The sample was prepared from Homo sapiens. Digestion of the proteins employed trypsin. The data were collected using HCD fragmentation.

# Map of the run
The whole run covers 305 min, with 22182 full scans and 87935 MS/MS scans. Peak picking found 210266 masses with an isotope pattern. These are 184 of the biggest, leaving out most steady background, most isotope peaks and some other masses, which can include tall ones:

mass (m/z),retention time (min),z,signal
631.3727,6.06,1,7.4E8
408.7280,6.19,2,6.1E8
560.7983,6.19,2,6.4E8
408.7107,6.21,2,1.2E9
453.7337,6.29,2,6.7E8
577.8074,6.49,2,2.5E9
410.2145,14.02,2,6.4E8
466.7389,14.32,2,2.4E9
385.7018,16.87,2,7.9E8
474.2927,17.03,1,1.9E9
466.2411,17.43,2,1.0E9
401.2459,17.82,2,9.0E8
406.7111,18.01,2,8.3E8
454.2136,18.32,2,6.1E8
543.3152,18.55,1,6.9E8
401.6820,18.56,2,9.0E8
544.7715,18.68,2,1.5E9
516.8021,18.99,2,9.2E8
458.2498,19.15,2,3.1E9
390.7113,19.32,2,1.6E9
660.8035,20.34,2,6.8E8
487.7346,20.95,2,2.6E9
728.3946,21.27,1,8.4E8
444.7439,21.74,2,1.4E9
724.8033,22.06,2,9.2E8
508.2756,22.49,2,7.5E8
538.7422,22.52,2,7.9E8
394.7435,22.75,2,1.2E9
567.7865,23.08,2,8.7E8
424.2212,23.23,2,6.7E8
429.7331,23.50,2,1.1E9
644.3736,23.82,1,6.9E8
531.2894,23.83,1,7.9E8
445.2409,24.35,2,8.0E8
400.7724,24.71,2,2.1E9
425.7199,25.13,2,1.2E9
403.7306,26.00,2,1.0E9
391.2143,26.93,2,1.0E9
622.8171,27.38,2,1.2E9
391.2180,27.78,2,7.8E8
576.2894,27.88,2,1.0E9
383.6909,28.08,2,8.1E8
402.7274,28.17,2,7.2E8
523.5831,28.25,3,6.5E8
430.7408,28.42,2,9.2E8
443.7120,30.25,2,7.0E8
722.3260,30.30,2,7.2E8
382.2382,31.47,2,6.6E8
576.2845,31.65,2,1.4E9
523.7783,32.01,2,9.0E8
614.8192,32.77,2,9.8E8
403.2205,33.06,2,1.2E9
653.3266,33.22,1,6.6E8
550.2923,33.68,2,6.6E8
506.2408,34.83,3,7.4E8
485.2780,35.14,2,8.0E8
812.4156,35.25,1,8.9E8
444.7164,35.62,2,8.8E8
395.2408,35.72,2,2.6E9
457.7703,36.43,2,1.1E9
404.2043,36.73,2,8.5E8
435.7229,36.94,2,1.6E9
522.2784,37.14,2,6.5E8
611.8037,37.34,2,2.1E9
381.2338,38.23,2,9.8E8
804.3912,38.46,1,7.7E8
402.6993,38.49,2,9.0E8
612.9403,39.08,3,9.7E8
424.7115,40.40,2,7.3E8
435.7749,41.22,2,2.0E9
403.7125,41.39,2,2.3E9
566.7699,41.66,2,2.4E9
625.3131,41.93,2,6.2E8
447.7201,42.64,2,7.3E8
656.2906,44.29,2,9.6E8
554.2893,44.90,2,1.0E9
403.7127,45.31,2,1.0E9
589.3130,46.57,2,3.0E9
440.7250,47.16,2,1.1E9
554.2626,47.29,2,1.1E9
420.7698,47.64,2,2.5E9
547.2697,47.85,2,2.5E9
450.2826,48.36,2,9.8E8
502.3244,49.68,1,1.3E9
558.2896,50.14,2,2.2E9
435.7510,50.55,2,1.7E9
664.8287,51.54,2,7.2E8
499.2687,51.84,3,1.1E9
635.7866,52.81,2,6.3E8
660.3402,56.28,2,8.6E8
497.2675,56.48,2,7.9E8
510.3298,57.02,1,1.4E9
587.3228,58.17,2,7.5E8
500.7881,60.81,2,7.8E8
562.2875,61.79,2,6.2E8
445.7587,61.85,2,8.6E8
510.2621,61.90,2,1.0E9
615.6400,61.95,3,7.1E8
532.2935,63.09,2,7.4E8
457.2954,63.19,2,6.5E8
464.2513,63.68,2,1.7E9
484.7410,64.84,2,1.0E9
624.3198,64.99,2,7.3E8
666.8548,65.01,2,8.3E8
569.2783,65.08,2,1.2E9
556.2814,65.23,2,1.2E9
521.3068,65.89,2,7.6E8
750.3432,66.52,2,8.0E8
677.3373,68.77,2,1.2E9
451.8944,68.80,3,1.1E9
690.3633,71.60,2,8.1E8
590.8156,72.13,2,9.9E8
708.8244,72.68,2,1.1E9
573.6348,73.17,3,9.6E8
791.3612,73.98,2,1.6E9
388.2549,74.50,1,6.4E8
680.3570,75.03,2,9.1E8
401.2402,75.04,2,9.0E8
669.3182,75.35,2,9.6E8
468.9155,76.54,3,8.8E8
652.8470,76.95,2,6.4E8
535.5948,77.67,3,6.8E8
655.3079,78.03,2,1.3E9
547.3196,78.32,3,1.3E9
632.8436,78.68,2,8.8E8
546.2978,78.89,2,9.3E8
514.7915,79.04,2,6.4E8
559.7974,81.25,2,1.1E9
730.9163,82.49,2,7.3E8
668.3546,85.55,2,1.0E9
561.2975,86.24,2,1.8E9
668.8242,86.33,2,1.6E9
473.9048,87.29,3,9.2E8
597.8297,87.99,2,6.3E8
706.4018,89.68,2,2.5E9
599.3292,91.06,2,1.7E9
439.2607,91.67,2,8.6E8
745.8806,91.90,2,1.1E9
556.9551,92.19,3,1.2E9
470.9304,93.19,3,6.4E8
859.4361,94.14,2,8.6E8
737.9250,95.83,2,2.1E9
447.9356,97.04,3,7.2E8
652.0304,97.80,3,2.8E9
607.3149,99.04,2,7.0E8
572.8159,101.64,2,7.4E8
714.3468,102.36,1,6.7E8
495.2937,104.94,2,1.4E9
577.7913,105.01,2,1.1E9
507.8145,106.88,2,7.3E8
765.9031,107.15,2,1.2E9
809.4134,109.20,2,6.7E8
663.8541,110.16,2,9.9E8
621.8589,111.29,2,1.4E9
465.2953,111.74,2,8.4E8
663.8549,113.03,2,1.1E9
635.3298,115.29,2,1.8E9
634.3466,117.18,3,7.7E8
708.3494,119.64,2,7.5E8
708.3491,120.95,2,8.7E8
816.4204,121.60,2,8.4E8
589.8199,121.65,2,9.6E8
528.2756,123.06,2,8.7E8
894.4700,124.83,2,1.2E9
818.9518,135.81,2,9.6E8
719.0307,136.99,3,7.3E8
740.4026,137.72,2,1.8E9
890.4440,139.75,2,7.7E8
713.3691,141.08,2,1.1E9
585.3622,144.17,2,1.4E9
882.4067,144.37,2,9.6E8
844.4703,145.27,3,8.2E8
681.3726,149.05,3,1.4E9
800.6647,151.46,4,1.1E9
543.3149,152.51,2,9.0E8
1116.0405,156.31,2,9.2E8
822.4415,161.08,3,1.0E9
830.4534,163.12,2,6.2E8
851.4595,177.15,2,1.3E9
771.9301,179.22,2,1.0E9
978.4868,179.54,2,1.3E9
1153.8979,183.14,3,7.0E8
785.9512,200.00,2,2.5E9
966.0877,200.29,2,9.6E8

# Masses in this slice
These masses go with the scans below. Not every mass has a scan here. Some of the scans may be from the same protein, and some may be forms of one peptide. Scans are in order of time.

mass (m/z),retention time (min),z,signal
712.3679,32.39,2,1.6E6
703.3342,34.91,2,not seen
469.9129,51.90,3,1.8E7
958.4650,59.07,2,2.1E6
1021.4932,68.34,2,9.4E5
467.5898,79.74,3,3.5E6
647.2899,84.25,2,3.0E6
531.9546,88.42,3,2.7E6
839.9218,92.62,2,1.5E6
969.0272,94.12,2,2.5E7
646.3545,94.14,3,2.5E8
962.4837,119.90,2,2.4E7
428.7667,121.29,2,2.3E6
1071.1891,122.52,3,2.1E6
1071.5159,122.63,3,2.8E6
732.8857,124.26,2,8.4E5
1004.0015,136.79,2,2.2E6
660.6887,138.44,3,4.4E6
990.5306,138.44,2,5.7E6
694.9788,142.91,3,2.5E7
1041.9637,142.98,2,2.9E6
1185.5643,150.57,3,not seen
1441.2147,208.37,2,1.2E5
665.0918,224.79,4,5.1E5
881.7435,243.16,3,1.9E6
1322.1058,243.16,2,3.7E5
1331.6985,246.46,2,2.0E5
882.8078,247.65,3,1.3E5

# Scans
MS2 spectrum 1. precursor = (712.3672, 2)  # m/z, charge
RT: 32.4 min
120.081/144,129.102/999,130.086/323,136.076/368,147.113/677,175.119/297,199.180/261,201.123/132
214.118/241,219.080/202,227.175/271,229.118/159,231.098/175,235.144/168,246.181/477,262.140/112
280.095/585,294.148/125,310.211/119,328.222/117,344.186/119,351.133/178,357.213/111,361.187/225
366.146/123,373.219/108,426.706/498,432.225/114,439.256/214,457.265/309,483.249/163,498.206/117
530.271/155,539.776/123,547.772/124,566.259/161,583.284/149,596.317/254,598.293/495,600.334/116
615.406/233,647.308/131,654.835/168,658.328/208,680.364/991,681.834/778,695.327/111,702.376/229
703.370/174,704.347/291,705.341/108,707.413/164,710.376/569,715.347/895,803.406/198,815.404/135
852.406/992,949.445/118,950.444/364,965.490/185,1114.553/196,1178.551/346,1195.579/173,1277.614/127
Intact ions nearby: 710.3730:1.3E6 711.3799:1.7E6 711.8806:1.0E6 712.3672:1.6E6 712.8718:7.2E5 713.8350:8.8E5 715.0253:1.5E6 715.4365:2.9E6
Fragment assignments:
147.113: y1 +K
246.181: y2 +V
950.444: b8
1178.551: b10 +VE
1277.614: b11 +V
129.102: y1-H2O
130.086: y1-NH3
357.213: y3-H2O
457.265: y4-NH3
1114.553: b10-CH4SO
680.364: precursor-CH4SO++
136.076: Y immonium
Potential peptides:
1) RTPVM(+15.99)EGYVEVK, probable, 90%

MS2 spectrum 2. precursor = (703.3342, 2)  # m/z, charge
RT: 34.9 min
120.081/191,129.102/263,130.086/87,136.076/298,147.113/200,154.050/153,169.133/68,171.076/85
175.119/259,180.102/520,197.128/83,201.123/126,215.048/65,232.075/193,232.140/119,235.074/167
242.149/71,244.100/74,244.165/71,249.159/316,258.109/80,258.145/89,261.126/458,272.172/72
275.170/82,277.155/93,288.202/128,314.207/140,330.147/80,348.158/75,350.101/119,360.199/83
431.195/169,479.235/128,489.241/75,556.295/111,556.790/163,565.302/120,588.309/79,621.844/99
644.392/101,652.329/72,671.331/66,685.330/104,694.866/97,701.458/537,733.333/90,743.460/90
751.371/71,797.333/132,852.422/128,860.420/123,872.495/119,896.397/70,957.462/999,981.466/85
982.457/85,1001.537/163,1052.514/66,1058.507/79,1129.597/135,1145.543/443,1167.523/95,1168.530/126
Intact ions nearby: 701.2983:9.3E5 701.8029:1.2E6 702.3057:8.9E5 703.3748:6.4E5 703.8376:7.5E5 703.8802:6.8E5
Fragment assignments:
175.119: y1 +R
957.462: y9
479.235: y9++
1058.507: y10 +T
1145.543: y11 +S
261.126: b2 +IM(+15.99)
348.158: b3 +S
197.128: b2-CH4SO
330.147: b3-H2O
431.195: b4-H2O
671.331: precursor-CH4SO++
Potential peptides:
1) IM(+15.99)STPGGEEAIER, probable, 90%

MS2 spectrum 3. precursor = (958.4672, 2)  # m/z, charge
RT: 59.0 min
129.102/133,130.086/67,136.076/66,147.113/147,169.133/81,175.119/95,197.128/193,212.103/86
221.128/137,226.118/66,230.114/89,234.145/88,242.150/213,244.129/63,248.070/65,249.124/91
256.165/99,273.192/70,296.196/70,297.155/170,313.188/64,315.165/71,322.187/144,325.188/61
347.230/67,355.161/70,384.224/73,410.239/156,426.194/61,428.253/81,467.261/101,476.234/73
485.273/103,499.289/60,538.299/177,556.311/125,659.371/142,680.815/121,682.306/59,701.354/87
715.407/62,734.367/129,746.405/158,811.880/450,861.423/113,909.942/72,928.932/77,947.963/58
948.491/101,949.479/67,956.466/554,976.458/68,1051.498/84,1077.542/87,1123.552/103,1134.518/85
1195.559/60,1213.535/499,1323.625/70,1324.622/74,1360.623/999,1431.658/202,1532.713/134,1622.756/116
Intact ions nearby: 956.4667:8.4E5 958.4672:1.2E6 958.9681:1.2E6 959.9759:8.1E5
Fragment assignments:
147.113: y1 +K
234.145: y2 +S
347.230: y3 +L
659.371: y6 +PSQ
746.405: y7 +S
861.423: y8 +D
976.458: y9 +D
1134.518: y11 +SA
1360.623: y13 +PE
680.815: y13++
1431.658: y14 +A
1532.713: y15 +T
256.165: b3 +AAL
384.224: b4 +Q
485.273: b5 +T
556.311: b6 +A
129.102: y1-H2O
130.086: y1-NH3
467.261: b5-H2O
538.299: b6-H2O
313.188: int. ALQ
Potential peptides:
1) AALQTAPESADDSPSQLSK, confident, 99%

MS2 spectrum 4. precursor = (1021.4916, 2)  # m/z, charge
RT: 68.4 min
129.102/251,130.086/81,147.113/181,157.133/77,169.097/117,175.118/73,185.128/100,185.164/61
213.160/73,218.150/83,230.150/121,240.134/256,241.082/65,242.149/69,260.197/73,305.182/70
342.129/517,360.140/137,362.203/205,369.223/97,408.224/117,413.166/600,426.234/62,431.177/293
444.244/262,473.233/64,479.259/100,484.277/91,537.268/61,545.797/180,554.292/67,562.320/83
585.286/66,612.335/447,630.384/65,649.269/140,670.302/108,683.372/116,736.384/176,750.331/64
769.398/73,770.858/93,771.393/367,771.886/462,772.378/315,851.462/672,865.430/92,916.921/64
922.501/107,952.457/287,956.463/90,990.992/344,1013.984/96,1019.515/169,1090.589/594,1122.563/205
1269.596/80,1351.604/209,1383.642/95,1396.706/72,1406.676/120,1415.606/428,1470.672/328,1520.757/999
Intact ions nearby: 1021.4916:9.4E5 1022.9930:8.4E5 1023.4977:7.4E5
Fragment assignments:
147.113: y1 +K
218.150: y2 +A
305.182: y3 +S
362.203: y4 +G
562.320: y6 +SL
736.384: y8 +SS
865.430: y9 +E
952.457: y10 +S
1122.563: y12 +GL
1269.596: y13 +M(+15.99)
1383.642: y14 +N
1470.672: y15 +S
185.128: b2 +AL
473.233: b5 +SNS
129.102: y1-H2O
130.086: y1-NH3
1406.676: y15-CH4SO
554.292: b6-H2O
157.133: a2
Potential peptides:
1) ALSNSVSNM(+15.99)GLSESSSLGSAK, confident, 99%

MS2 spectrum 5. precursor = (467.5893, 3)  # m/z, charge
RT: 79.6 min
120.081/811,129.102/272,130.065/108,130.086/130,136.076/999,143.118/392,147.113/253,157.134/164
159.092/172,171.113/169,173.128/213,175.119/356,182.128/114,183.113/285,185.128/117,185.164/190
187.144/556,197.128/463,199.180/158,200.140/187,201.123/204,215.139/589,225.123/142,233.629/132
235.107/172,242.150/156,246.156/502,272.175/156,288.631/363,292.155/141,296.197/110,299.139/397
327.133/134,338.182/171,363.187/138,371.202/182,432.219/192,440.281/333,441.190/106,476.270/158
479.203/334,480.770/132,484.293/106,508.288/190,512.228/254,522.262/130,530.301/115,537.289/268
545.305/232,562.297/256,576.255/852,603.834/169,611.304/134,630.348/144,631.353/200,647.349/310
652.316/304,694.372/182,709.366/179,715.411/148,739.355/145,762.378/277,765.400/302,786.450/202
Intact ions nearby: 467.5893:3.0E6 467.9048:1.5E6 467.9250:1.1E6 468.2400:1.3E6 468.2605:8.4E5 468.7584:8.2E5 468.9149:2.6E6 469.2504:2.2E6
Fragment assignments:
147.113: y1 +K
371.202: y3 +HS
484.293: y4 +L
647.349: y5 +Y
762.378: y6 +D
129.102: y1-H2O
130.086: y1-NH3
522.262: y9-NH3++
508.288: b5-H2O
200.140: a2
136.076: Y immonium
Potential peptides:
1) QVLQGLDYLHSK, probable, 85%
2) another sequence or form, unlikely, 15%

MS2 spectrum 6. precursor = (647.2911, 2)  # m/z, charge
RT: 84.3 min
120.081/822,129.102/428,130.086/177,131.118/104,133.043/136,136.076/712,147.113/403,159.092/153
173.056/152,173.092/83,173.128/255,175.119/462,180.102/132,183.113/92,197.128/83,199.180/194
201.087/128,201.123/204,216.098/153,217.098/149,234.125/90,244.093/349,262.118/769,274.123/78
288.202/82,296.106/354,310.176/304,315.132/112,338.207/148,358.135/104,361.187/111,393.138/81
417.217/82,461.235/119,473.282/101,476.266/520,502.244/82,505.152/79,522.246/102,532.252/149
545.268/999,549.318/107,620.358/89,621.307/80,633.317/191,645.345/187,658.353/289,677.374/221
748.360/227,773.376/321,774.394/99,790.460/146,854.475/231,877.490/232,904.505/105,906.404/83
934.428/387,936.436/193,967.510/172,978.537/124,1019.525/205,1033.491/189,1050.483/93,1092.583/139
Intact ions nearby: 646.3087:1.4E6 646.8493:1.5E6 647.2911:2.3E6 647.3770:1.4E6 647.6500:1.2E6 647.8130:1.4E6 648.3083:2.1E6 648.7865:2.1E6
Fragment assignments:
175.119: y1 +R
361.187: y3 +AD
545.268: y5 +PS
658.353: y6 +I
773.376: y7 +D
936.436: y8 +Y
1050.483: y9 +N
244.093: b2 +(+43.01)-AE
358.135: b3 +N
216.098: a2
393.138: int. NYD
136.076: Y immonium
Potential peptides:
1) (+43.01)-AENYDIPSADR, probable, 85%
2) another sequence or form, unlikely, 15%

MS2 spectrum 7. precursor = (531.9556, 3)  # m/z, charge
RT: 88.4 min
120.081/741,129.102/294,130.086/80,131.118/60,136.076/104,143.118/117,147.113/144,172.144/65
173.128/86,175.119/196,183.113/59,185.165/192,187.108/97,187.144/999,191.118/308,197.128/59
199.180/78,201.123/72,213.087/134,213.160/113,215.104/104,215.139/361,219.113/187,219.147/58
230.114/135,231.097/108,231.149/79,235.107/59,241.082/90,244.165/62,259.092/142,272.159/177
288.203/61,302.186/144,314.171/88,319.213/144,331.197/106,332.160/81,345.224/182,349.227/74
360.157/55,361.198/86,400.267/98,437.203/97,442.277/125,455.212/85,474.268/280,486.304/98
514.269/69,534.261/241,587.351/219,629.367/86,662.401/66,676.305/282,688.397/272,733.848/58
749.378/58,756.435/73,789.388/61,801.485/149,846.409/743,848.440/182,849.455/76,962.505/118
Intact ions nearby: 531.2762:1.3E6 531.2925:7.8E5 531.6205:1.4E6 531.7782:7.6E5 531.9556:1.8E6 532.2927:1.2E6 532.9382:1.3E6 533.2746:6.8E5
Fragment assignments:
147.113: y1 +K
400.267: y3 +PR
662.401: y5 +YV
962.505: y8 +NGE
219.113: b2 +AF
129.102: y1-H2O
130.086: y1-NH3
514.269: b5-H2O
191.118: a2
120.081: F immonium
136.076: Y immonium
Potential peptides:
1) AFVDVVNGEYVPRK as its M+1 isotope, likely, 70%
2) another sequence or form, unlikely, 30%

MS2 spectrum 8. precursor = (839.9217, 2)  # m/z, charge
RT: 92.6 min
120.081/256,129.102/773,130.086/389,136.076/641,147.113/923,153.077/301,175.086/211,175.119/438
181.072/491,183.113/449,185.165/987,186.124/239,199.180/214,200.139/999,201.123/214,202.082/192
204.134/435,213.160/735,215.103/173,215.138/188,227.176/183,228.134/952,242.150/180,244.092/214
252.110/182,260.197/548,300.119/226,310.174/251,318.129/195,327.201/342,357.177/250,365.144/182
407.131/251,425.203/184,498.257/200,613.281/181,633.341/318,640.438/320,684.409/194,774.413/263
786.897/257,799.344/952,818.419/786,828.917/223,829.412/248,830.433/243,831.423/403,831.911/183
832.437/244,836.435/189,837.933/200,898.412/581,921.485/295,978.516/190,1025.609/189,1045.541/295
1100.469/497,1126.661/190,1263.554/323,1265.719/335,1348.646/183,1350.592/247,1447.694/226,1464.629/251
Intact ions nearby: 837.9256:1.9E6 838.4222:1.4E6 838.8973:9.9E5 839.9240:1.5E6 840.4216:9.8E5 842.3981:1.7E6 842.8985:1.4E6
Fragment assignments:
147.113: y1 +K
260.197: y2 +I
640.438: y6
1025.609: y10
181.072: b1 +(+43.01)-H
129.102: y1-H2O
130.086: y1-NH3
407.131: b3-NH3
153.077: a1
Potential peptides:
1) (+43.01)-HNEETGDNVGPLIIK, possible, 40%
2) another sequence or form, possible, 60%

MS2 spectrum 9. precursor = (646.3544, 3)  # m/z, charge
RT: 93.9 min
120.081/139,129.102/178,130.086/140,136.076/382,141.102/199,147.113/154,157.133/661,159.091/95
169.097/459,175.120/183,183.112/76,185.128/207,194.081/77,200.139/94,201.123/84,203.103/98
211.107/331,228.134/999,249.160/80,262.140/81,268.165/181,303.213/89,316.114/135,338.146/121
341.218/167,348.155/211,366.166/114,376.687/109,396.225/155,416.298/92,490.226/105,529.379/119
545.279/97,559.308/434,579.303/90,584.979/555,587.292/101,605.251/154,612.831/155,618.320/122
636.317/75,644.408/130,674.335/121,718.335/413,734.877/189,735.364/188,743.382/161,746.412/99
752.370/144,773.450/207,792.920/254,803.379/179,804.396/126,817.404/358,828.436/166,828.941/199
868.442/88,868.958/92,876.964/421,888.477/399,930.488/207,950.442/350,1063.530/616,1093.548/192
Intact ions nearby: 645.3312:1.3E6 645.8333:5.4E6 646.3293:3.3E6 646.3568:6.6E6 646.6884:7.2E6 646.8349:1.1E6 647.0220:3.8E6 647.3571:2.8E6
Fragment assignments:
147.113: y1 +K
303.213: y2 +R
416.298: y3 +I
529.379: y4 +L
644.408: y5 +D
773.450: y6 +E
888.477: y7 +D
743.382: y12++
792.920: y13++ +V
828.436: y14++ +A
876.964: y15++ +P
584.979: y15+++
185.128: b2 +AL
129.102: y1-H2O
130.086: y1-NH3
200.139: y3-NH3++
734.877: y12-NH3++
157.133: a2
268.165: int. PAV
396.225: int. PAVQ
828.941: y14++ isotope
Potential peptides:
1) ALPAVQQNNLDEDLIRK, confident, 99%

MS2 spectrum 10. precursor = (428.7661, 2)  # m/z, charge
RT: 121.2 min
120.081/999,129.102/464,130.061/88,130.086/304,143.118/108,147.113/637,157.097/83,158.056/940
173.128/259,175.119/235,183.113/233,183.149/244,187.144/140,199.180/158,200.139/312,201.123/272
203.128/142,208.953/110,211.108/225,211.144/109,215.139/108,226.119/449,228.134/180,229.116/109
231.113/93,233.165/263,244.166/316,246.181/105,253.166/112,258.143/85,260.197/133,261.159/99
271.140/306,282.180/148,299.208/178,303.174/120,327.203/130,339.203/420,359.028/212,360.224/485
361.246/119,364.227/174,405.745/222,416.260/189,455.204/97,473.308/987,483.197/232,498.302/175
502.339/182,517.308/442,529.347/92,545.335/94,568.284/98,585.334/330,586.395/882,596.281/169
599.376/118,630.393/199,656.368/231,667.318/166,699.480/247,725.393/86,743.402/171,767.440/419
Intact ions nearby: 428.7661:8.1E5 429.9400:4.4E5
Fragment assignments:
147.113: y1 +K
246.181: y2 +V
360.224: y4 +GG
473.308: y5 +L
586.395: y6 +I
699.480: y7 +I
158.056: b1 +(+43.01)-N
271.140: b2 +I
129.102: y1-H2O
130.086: y1-NH3
130.061: a1
228.134: int. LGG
327.203: int. LGGV
Potential peptides:
1) (+43.01)-NIILGGVK, probable, 90%

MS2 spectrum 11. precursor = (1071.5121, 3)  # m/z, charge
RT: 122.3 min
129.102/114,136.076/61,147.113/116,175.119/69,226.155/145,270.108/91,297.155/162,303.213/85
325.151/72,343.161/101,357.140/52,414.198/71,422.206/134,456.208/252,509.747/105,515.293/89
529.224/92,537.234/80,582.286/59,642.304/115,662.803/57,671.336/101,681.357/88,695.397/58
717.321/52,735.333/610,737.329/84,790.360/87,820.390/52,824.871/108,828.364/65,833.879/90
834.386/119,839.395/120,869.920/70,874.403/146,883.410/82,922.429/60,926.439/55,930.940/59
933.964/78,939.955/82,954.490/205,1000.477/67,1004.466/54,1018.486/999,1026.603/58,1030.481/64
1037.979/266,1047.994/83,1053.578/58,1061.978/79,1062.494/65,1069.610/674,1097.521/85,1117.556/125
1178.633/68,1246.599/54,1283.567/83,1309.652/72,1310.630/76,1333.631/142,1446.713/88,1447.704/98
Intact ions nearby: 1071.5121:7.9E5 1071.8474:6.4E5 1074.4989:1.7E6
Fragment assignments:
147.113: y1 +K
422.206: y4 +GM(+15.99)A
537.234: y5 +N(+0.98)
735.333: y7 +PT
1018.486: y10 +PSV
509.747: y10++
1117.556: y11 +V
1246.599: y12 +E
1333.631: y13 +S
1446.713: y14 +L
456.208: b5
681.357: b7 +PK
1283.567: b13
790.360: b16++ +PAQ
833.879: b17++ +S
883.410: b18++ +V
939.955: b19++ +L
1047.994: b21++ +SE
1097.521: b22++ +V
129.102: y1-H2O
671.336: y7-CH4SO
717.321: y7-H2O
954.490: y10-CH4SO
1000.477: y10-H2O
824.871: b17-H2O++
874.403: b18-H2O++
930.940: b19-H2O++
226.155: int. PK
270.108: int. GPD
297.155: int. PAQ
357.140: int. SGPD
834.386: b17++ isotope
1447.704: y14 isotope
Potential peptides:
1) VSGPDPKPGSNC(+57.02)SPAQSVLSEVPSVPTN(+0.98)GM(+15.99)AK as its M+1 isotope, probable, 90%

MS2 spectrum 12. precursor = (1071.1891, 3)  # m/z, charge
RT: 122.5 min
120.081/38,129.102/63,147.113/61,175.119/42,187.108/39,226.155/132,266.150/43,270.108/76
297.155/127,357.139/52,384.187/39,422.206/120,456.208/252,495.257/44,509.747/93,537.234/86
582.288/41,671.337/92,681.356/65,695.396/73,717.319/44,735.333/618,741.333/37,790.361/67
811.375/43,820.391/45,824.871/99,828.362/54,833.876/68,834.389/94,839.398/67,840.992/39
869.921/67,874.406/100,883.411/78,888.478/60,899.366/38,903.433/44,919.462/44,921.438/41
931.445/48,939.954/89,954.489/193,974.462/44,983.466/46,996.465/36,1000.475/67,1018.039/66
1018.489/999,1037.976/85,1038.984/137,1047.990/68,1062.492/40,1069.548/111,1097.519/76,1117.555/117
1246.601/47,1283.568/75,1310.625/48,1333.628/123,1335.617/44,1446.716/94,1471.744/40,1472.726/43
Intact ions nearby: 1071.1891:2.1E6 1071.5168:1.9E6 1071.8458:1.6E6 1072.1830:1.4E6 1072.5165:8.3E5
Fragment assignments:
147.113: y1 +K
422.206: y4 +GM(+15.99)A
537.234: y5 +N(+0.98)
735.333: y7 +PT
921.438: y9 +SV
1018.489: y10 +P
509.747: y10++
1117.555: y11 +V
1246.601: y12 +E
1333.628: y13 +S
1446.716: y14 +L
187.108: b2 +VS
456.208: b5 +GPD
681.356: b7 +PK
1283.568: b13
790.361: b16++ +PAQ
833.876: b17++ +S
883.411: b18++ +V
939.954: b19++ +L
983.466: b20++ +S
1047.990: b21++ +E
1097.519: b22++ +V
129.102: y1-H2O
671.337: y7-CH4SO
717.319: y7-H2O
954.489: y10-CH4SO
1000.475: y10-H2O
824.871: b17-H2O++
874.406: b18-H2O++
931.445: b19-NH3++
974.462: b20-H2O++
1038.984: b21-H2O++
226.155: int. PK
270.108: int. GPD
297.155: int. PAQ
357.139: int. SGPD
384.187: int. SPAQ
Potential peptides:
1) VSGPDPKPGSNC(+57.02)SPAQSVLSEVPSVPTN(+0.98)GM(+15.99)AK, confident, 99%

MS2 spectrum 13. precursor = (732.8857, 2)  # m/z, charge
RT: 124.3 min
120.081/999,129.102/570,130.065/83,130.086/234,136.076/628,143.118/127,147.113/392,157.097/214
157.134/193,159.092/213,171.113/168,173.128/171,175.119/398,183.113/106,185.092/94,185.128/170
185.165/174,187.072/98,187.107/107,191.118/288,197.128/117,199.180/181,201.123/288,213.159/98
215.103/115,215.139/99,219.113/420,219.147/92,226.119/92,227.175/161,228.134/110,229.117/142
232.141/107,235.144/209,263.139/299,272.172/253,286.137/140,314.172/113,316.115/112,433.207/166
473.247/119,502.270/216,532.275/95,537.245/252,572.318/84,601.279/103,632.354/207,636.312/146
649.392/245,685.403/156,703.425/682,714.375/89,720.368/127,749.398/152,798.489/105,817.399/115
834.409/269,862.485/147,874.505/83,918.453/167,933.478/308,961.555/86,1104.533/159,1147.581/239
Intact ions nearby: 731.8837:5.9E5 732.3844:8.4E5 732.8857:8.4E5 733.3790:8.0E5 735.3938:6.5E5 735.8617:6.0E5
Fragment assignments:
175.119: y1 +R
272.172: y2 +P
720.368: y6
834.409: y7 +N
933.478: y8 +V
1147.581: y10 +DV
219.113: b2 +AF
433.207: b4 +VD
532.275: b5 +V
191.118: a2
314.172: int. VDV
120.081: F immonium
136.076: Y immonium
Potential peptides:
1) AFVDVVNGEYVPR, probable, 90%

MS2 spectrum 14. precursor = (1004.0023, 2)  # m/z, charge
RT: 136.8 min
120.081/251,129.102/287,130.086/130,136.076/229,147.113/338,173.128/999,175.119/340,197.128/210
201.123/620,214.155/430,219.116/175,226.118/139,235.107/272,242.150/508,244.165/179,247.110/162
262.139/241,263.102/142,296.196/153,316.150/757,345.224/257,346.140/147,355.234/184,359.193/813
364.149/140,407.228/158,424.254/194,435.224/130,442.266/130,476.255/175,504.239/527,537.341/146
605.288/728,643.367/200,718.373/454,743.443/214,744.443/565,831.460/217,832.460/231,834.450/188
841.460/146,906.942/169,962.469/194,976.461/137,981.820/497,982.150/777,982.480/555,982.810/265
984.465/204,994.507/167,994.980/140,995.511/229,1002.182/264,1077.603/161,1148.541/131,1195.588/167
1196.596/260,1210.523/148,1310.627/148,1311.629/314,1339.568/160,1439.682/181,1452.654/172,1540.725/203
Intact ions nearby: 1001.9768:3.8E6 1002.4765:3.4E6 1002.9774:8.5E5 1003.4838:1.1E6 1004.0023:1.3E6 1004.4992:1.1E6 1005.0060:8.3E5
Fragment assignments:
147.113: y1 +K
262.139: y2 +D
359.193: y3 +P
976.461: y9
1210.523: y11 +SM(+15.99)
1339.568: y12 +E
1452.654: y13 +L
242.150: b2 +QI
355.234: b3 +I
442.266: b4 +S
129.102: y1-H2O
130.086: y1-NH3
424.254: b4-H2O
537.341: b5-H2O
214.155: a2
Potential peptides:
1) QIISILESM(+15.99)SNDTSLPDK, confident, 99%

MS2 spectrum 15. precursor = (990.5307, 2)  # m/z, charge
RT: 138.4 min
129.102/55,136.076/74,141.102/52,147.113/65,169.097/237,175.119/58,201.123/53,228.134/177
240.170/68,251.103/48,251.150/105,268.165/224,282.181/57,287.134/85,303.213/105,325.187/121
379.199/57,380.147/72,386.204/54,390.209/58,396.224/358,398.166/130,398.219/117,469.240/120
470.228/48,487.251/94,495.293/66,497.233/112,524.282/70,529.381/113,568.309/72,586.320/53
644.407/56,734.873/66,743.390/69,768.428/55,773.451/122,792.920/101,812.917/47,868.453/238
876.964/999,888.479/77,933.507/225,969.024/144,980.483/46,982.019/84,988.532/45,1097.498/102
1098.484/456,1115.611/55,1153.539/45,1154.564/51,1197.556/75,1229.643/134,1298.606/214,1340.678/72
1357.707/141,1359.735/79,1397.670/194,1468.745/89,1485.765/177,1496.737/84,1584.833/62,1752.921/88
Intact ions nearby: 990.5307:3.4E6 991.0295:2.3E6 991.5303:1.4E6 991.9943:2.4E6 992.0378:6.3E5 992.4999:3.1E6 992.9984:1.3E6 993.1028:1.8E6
Against scan 9, the neutral mass is about 43.01 Da heavier. Recurring here: that scan's y2, y4, y5, y6, y7, y12++, y13++ and y15++. Shifted by that mass: scan 9's b2 to 228.134.
Fragment assignments:
147.113: y1 +K
303.213: y2 +R
529.381: y4 +LI
644.407: y5 +D
773.451: y6 +E
888.479: y7 +D
1115.611: y9 +NL
1229.643: y10 +N
1357.707: y11 +Q
1485.765: y12 +Q
743.390: y12++
1584.833: y13 +V
792.920: y13++
1752.921: y15 +PA
876.964: y15++
933.507: y16++ +L
228.134: b2 +(+43.01)-AL
325.187: b3 +P
396.224: b4 +A
495.293: b5 +V
129.102: y1-H2O
1340.678: y11-NH3
1468.745: y12-NH3
734.873: y12-NH3++
868.453: y15-NH3++
982.019: precursor-NH3++
141.102: int. PA-CO
169.097: int. PA
268.165: int. PAV
282.181: int. LPA
524.282: int. PAVQQ
Potential peptides:
1) (+43.01)-ALPAVQQNNLDEDLIRK, probable, 90%

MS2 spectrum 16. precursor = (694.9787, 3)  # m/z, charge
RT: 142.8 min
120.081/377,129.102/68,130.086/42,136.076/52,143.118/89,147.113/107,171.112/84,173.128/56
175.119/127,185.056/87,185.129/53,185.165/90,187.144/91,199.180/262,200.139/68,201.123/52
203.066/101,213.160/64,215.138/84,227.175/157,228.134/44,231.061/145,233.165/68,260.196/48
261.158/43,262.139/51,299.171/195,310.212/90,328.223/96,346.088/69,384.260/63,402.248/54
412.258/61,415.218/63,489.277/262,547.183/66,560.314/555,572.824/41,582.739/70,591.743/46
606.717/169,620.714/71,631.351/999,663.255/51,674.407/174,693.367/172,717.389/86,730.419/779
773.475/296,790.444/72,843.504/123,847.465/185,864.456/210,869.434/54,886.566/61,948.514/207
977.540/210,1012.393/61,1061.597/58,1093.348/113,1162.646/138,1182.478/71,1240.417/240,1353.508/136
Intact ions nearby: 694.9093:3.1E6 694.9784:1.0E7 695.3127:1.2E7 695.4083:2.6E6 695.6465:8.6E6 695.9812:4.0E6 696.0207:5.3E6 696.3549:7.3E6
Fragment assignments:
175.119: y1 +R
402.248: y3 +NL
489.277: y4 +S
560.314: y5 +A
631.351: y6 +A
730.419: y7 +V
843.504: y8 +I
231.061: b2 +DD
346.088: b3 +D
1093.348: b9
547.183: b9++
1240.417: b10 +F
620.714: b10++
1353.508: b11 +I
203.066: a2
143.118: int. VA-CO
171.112: int. VA
185.165: int. IV-CO
200.139: int. NL-CO
213.160: int. IV
228.134: int. NL
233.165: int. FI-CO
261.158: int. FI
120.081: F immonium
Potential peptides:
1) DDDSNFHM(+15.99)DFIVAASNLR, confident, 99%
Probably co-isolated: LANILFTQELAR (2+, m/z 694.90): b2 185.129, b3 299.171, b4 412.258, y6 717.389, y7 864.456, y8 977.540

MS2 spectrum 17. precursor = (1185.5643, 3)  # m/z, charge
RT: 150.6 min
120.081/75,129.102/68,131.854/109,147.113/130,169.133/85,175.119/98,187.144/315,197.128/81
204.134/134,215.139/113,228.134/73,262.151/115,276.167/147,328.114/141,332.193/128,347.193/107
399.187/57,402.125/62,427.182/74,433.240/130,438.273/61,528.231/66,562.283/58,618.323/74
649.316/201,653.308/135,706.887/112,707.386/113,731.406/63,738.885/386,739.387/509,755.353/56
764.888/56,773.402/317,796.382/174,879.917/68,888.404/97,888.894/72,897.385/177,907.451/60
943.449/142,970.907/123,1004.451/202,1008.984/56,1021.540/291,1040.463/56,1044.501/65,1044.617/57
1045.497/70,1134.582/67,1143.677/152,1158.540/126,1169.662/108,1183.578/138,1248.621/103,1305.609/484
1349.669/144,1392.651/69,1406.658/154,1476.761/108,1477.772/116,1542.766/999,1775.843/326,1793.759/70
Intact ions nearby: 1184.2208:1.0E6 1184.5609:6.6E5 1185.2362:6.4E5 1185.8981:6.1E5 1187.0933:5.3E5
Fragment assignments:
175.119: y1 +R
262.151: y2 +S
1305.609: y12
653.308: y12++
1406.658: y13 +T
1158.540: y22++
1775.843: b17
1134.582: b11-NH3
1349.669: b13-H2O
879.917: b17-NH3++
1008.984: b20-H2O++
120.081: F immonium
Potential peptides:
1) LSDISPIGRDPSESSFSSATLTPSSTC(+57.02)PSLVDSR as its M+1 isotope, possible, 60%
2) another sequence or form, possible, 40%

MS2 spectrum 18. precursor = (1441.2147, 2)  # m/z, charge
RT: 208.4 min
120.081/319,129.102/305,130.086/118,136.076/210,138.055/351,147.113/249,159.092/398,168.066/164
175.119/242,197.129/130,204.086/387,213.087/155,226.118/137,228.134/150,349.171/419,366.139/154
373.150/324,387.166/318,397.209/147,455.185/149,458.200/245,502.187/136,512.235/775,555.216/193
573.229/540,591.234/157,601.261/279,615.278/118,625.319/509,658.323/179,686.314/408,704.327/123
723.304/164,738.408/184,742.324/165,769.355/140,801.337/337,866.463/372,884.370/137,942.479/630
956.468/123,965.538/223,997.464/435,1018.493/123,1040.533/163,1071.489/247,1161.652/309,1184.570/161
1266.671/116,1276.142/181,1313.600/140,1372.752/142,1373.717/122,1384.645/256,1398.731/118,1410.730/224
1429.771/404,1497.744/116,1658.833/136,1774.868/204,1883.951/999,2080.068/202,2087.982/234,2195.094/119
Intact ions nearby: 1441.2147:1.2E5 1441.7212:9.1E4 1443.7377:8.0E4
Fragment assignments:
147.113: y1 +K
349.171: y3 +SD
512.235: y4 +Y
625.319: y5 +I
738.408: y6 +I
866.463: y7 +Q
965.538: y8 +V
1161.652: y10 +PV
1372.752: y12 +PN
1429.771: y13 +G
1658.833: y15 +ND
1883.951: y17 +PQ
942.479: y17++
2080.068: y19 +PV
1040.533: y19++
2195.094: y20 +D
387.166: b3 +AEW
458.200: b4 +A
573.229: b5 +D
686.314: b6 +I
801.337: b7 +D
997.464: b9 +PV
129.102: y1-H2O
130.086: y1-NH3
555.216: b5-H2O
658.323: a6
197.129: int. PV
213.087: int. DP
226.118: int. PQ
228.134: int. VQ
373.150: int. WAD
136.076: Y immonium
159.092: W immonium
Potential peptides:
1) AEWADIDPVPQNDGPNPVVQIIYSDK as its M+1 isotope, confident, 99%

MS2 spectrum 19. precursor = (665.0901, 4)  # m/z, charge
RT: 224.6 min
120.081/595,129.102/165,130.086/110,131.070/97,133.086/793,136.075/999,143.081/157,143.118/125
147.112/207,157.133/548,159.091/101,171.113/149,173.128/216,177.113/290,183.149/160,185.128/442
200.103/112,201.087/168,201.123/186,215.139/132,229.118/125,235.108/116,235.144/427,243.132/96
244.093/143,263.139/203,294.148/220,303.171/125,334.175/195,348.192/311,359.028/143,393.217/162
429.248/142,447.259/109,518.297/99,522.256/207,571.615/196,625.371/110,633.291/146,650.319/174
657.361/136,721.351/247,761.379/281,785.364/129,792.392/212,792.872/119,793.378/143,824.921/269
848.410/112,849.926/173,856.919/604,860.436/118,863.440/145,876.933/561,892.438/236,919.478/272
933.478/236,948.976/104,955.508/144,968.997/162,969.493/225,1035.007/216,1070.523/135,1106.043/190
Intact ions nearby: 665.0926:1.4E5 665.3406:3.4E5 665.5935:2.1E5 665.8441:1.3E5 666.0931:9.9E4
Fragment assignments: nothing assigned
Potential peptides: no reliable match

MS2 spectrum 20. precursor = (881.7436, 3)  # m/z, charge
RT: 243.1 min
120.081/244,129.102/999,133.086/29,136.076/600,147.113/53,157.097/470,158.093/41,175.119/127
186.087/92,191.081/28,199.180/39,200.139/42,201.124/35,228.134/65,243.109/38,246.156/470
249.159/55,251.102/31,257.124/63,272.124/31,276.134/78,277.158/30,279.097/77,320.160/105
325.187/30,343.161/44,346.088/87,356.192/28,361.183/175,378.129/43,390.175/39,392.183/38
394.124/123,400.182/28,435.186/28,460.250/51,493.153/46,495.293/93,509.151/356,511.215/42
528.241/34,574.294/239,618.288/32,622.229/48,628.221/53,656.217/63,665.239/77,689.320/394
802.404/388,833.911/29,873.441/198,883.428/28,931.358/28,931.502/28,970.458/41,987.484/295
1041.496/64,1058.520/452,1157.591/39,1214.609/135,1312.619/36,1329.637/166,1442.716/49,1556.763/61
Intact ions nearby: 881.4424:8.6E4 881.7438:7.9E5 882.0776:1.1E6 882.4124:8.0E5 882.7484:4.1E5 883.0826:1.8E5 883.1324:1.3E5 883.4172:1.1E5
Fragment assignments:
175.119: y1 +R
246.156: y2 +A
361.183: y3 +D
460.250: y4 +V
574.294: y5 +N
689.320: y6 +D
802.404: y7 +L
873.441: y8 +A
987.484: y9 +N
1058.520: y10 +A
1157.591: y11 +V
1214.609: y12 +G
1329.637: y13 +D
1442.716: y14 +L
1556.763: y15 +N
157.097: b1 +(+43.01)-I
320.160: b2 +Y
435.186: b3 +D
665.239: b5 +DD
158.093: y1-NH3
970.458: y9-NH3
1041.496: y10-NH3
1312.619: y13-NH3
833.911: y16-H2O++
129.102: a1
186.087: int. AN
200.139: int. NL-CO
228.134: int. NL
243.109: int. QN
251.102: int. YD-CO
257.124: int. ANA
272.124: int. DGV
276.134: int. FQ
279.097: int. YD
343.161: int. NLD
346.088: int. DDD
356.192: int. QNL
378.129: int. DDF
390.175: int. FQN
394.124: int. YDD
400.182: int. NLDG
493.153: int. DDDF
509.151: int. YDDD
120.081: F immonium
136.076: Y immonium
Potential peptides:
1) (+43.01)-IYDDDFFQNLDGVANALDNVDAR, probable, 90%

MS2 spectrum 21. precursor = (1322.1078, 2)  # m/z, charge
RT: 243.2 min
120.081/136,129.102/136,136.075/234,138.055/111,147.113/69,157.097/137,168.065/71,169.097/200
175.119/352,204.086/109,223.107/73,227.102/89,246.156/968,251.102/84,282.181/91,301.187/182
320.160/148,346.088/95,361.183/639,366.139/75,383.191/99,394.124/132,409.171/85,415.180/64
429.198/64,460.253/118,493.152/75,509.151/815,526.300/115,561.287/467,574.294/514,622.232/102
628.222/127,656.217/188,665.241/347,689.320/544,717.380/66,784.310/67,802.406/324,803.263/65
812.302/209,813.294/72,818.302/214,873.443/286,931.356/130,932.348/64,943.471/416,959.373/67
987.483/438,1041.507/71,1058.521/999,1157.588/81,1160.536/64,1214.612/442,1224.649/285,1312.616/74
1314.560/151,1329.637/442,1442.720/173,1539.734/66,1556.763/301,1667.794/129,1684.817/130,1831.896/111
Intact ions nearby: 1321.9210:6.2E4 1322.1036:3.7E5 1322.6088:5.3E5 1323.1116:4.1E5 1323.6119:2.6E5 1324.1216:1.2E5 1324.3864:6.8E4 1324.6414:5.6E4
Same neutral mass as scan 20, at another charge and at about the same time. Recurring here: scan 20's y8, y9, y10, y11, y12, y13, y14 and y15.
Fragment assignments:
175.119: y1 +R
246.156: y2 +A
361.183: y3 +D
460.253: y4 +V
574.294: y5 +N
689.320: y6 +D
802.406: y7 +L
873.443: y8 +A
987.483: y9 +N
1058.521: y10 +A
1157.588: y11 +V
1214.612: y12 +G
1329.637: y13 +D
1442.720: y14 +L
1556.763: y15 +N
1684.817: y16 +Q
1831.896: y17 +F
157.097: b1 +(+43.01)-I
320.160: b2 +Y
665.241: b5 +DDD
812.302: b6 +F
959.373: b7 +F
1314.560: b10 +QNL
1312.616: y13-NH3
1539.734: y15-NH3
1667.794: y16-NH3
129.102: a1
784.310: a6
346.088: int. DDD
394.124: int. YDD
493.152: int. DDDF
509.151: int. YDDD
120.081: F immonium
136.075: Y immonium
Potential peptides:
1) (+43.01)-IYDDDFFQNLDGVANALDNVDAR, likely, 80%
2) another sequence or form, unlikely, 20%

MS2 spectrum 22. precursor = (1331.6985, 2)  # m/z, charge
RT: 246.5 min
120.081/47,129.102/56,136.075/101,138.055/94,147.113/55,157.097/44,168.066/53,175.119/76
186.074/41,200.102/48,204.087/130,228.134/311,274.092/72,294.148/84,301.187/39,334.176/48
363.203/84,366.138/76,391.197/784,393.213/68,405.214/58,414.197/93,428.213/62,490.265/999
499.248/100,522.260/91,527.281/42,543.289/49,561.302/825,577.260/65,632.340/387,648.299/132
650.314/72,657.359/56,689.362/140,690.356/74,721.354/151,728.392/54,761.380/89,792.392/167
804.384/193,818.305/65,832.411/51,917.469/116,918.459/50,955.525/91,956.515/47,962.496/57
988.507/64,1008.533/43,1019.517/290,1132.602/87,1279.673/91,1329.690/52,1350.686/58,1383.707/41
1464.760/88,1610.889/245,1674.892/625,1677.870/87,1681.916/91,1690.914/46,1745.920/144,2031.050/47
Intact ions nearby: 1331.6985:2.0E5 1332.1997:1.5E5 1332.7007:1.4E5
Fragment assignments:
147.113: y1 +K
294.148: y2 +M(+15.99)
393.213: y3 +V
522.260: y4 +E
650.314: y5 +Q
721.354: y6 +A
792.392: y7 +A
962.496: y9 +GL
1019.517: y10 +G
1132.602: y11 +I
1279.673: y12 +F
1464.760: y14 +NA
1674.892: y16 +PI
1745.920: y17 +A
2031.050: y20 +GDL
157.097: b1 +(+43.01)-L
228.134: b2 +A
391.197: b3 +Y
490.265: b4 +V
561.302: b5 +A
632.340: b6 +A
689.362: b7 +G
804.384: b8 +D
917.469: b9 +L
988.507: b10 +A
657.359: y6-CH4SO
728.392: y7-CH4SO
955.525: y10-CH4SO
1610.889: y16-CH4SO
1681.916: y17-CH4SO
543.289: b5-H2O
129.102: a1
363.203: a3
200.102: int. AQ
334.176: int. AYV
405.214: int. AYVA
428.213: int. AQEV
120.081: F immonium
136.075: Y immonium
Potential peptides:
1) (+43.01)-LAYVAAGDLAPINAFIGGLAAQEVM(+15.99)K, probable, 90%

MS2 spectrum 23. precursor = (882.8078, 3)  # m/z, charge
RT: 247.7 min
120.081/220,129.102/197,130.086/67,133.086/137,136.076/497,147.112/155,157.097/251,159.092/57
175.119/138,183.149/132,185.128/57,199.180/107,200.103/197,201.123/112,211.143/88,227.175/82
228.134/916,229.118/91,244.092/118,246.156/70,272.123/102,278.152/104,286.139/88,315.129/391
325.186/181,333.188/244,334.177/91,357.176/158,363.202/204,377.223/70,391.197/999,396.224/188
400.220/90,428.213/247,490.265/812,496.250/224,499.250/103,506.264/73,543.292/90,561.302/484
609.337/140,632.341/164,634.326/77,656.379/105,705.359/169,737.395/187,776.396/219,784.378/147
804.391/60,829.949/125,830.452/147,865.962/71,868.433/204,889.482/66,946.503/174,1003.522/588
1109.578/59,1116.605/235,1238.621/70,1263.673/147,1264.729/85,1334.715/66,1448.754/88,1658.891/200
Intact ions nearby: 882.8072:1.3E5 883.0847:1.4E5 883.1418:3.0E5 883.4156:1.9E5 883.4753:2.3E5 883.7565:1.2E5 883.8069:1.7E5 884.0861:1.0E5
Relative to scan 22, the neutral mass is about 15.98 Da lighter. Shared peaks include that scan's b1, b2, b3, b4, b5, b6, b8 and y1. Shifted by that mass: scan 22's y3 to 377.223, y5 to 634.326, y6 to 705.359, y7 to 776.396, y9 to 946.503.
Fragment assignments:
147.112: y1 +K
278.152: y2 +M
377.223: y3 +V
506.264: y4 +E
634.326: y5 +Q
705.359: y6 +A
776.396: y7 +A
889.482: y8 +L
946.503: y9 +G
1003.522: y10 +G
1116.605: y11 +I
1263.673: y12 +F
1334.715: y13 +A
1448.754: y14 +N
1658.891: y16 +PI
829.949: y16++
157.097: b1 +(+43.01)-L
228.134: b2 +A
391.197: b3 +Y
490.265: b4 +V
561.302: b5 +A
632.341: b6 +A
804.391: b8 +GD
130.086: y1-NH3
543.292: b5-H2O
129.102: a1
363.202: a3
183.149: int. PI-CO
185.128: int. LA
200.103: int. AQ
201.123: int. DL-CO
211.143: int. PI
229.118: int. DL
244.092: int. AGD
286.139: int. GDL
315.129: int. AAGD
325.186: int. PIN
334.177: int. AYV
357.176: int. QEV
396.224: int. APIN
428.213: int. AQEV
656.379: int. PINAFI
120.081: F immonium
136.076: Y immonium
830.452: y16++ isotope
Potential peptides:
1) (+43.01)-LAYVAAGDLAPINAFIGGLAAQEVMK, probable, 90%

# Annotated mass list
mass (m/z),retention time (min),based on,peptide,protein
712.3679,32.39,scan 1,RTPVM(+15.99)EGYVEVK,LOXL2
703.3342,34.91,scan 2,IM(+15.99)STPGGEEAIER,KIF1B
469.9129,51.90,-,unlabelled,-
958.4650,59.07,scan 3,AALQTAPESADDSPSQLSK,FOXO3
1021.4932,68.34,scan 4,ALSNSVSNM(+15.99)GLSESSSLGSAK,FOXO3
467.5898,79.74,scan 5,QVLQGLDYLHSK,SRPK2
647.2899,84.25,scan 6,(+43.01)-AENYDIPSADR,UBA1
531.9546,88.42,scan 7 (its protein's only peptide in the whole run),AFVDVVNGEYVPRK as its M+1 isotope (uncertain),"URI1, if the peptide is right (rests on one peptide)"
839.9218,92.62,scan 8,(+43.01)-HNEETGDNVGPLIIK (only a guess),"CISD1, if the peptide is right"
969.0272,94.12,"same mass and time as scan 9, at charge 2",ALPAVQQNNLDEDLIRK,UBA1
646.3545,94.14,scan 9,ALPAVQQNNLDEDLIRK,UBA1
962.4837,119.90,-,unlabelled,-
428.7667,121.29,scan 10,(+43.01)-NIILGGVK,UBA1
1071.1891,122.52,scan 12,VSGPDPKPGSNC(+57.02)SPAQSVLSEVPSVPTN(+0.98)GM(+15.99)AK,UBA1
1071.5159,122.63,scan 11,VSGPDPKPGSNC(+57.02)SPAQSVLSEVPSVPTN(+0.98)GM(+15.99)AK as its M+1 isotope,UBA1
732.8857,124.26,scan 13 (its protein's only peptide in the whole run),AFVDVVNGEYVPR,URI1 (rests on one peptide)
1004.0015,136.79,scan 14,QIISILESM(+15.99)SNDTSLPDK,MAP3K20
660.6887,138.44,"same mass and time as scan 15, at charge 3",(+43.01)-ALPAVQQNNLDEDLIRK,UBA1
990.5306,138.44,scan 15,(+43.01)-ALPAVQQNNLDEDLIRK,UBA1
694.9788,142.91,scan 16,DDDSNFHM(+15.99)DFIVAASNLR,UBA1
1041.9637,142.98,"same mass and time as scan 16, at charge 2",DDDSNFHM(+15.99)DFIVAASNLR,UBA1
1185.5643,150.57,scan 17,LSDISPIGRDPSESSFSSATLTPSSTC(+57.02)PSLVDSR as its M+1 isotope (uncertain),"KIF1B, if the peptide is right"
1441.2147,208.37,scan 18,AEWADIDPVPQNDGPNPVVQIIYSDK as its M+1 isotope,FNTA
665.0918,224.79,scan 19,unlabelled,-
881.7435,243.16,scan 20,(+43.01)-IYDDDFFQNLDGVANALDNVDAR,UBA1
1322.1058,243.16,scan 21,(+43.01)-IYDDDFFQNLDGVANALDNVDAR (uncertain),"UBA1, if the peptide is right"
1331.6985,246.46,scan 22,(+43.01)-LAYVAAGDLAPINAFIGGLAAQEVM(+15.99)K,UBA1
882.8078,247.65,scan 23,(+43.01)-LAYVAAGDLAPINAFIGGLAAQEVMK,UBA1

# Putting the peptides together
- Scans 3 and 4: 2 peptides of Forkhead box protein O3 (FOXO3, O43524). These scans cover residues 272-290 and 549-569 of its 673 residues.
- Scans 6, 9, 10, 11, 12, 15, 16, 20, 22 and 23: 7 peptides of Ubiquitin-like modifier-activating enzyme 1 (UBA1, P22314). These scans cover residues 12-43, 90-97, 369-411, 559-581 and 852-880 of its 1058 residues. Scan 21 may belong here too.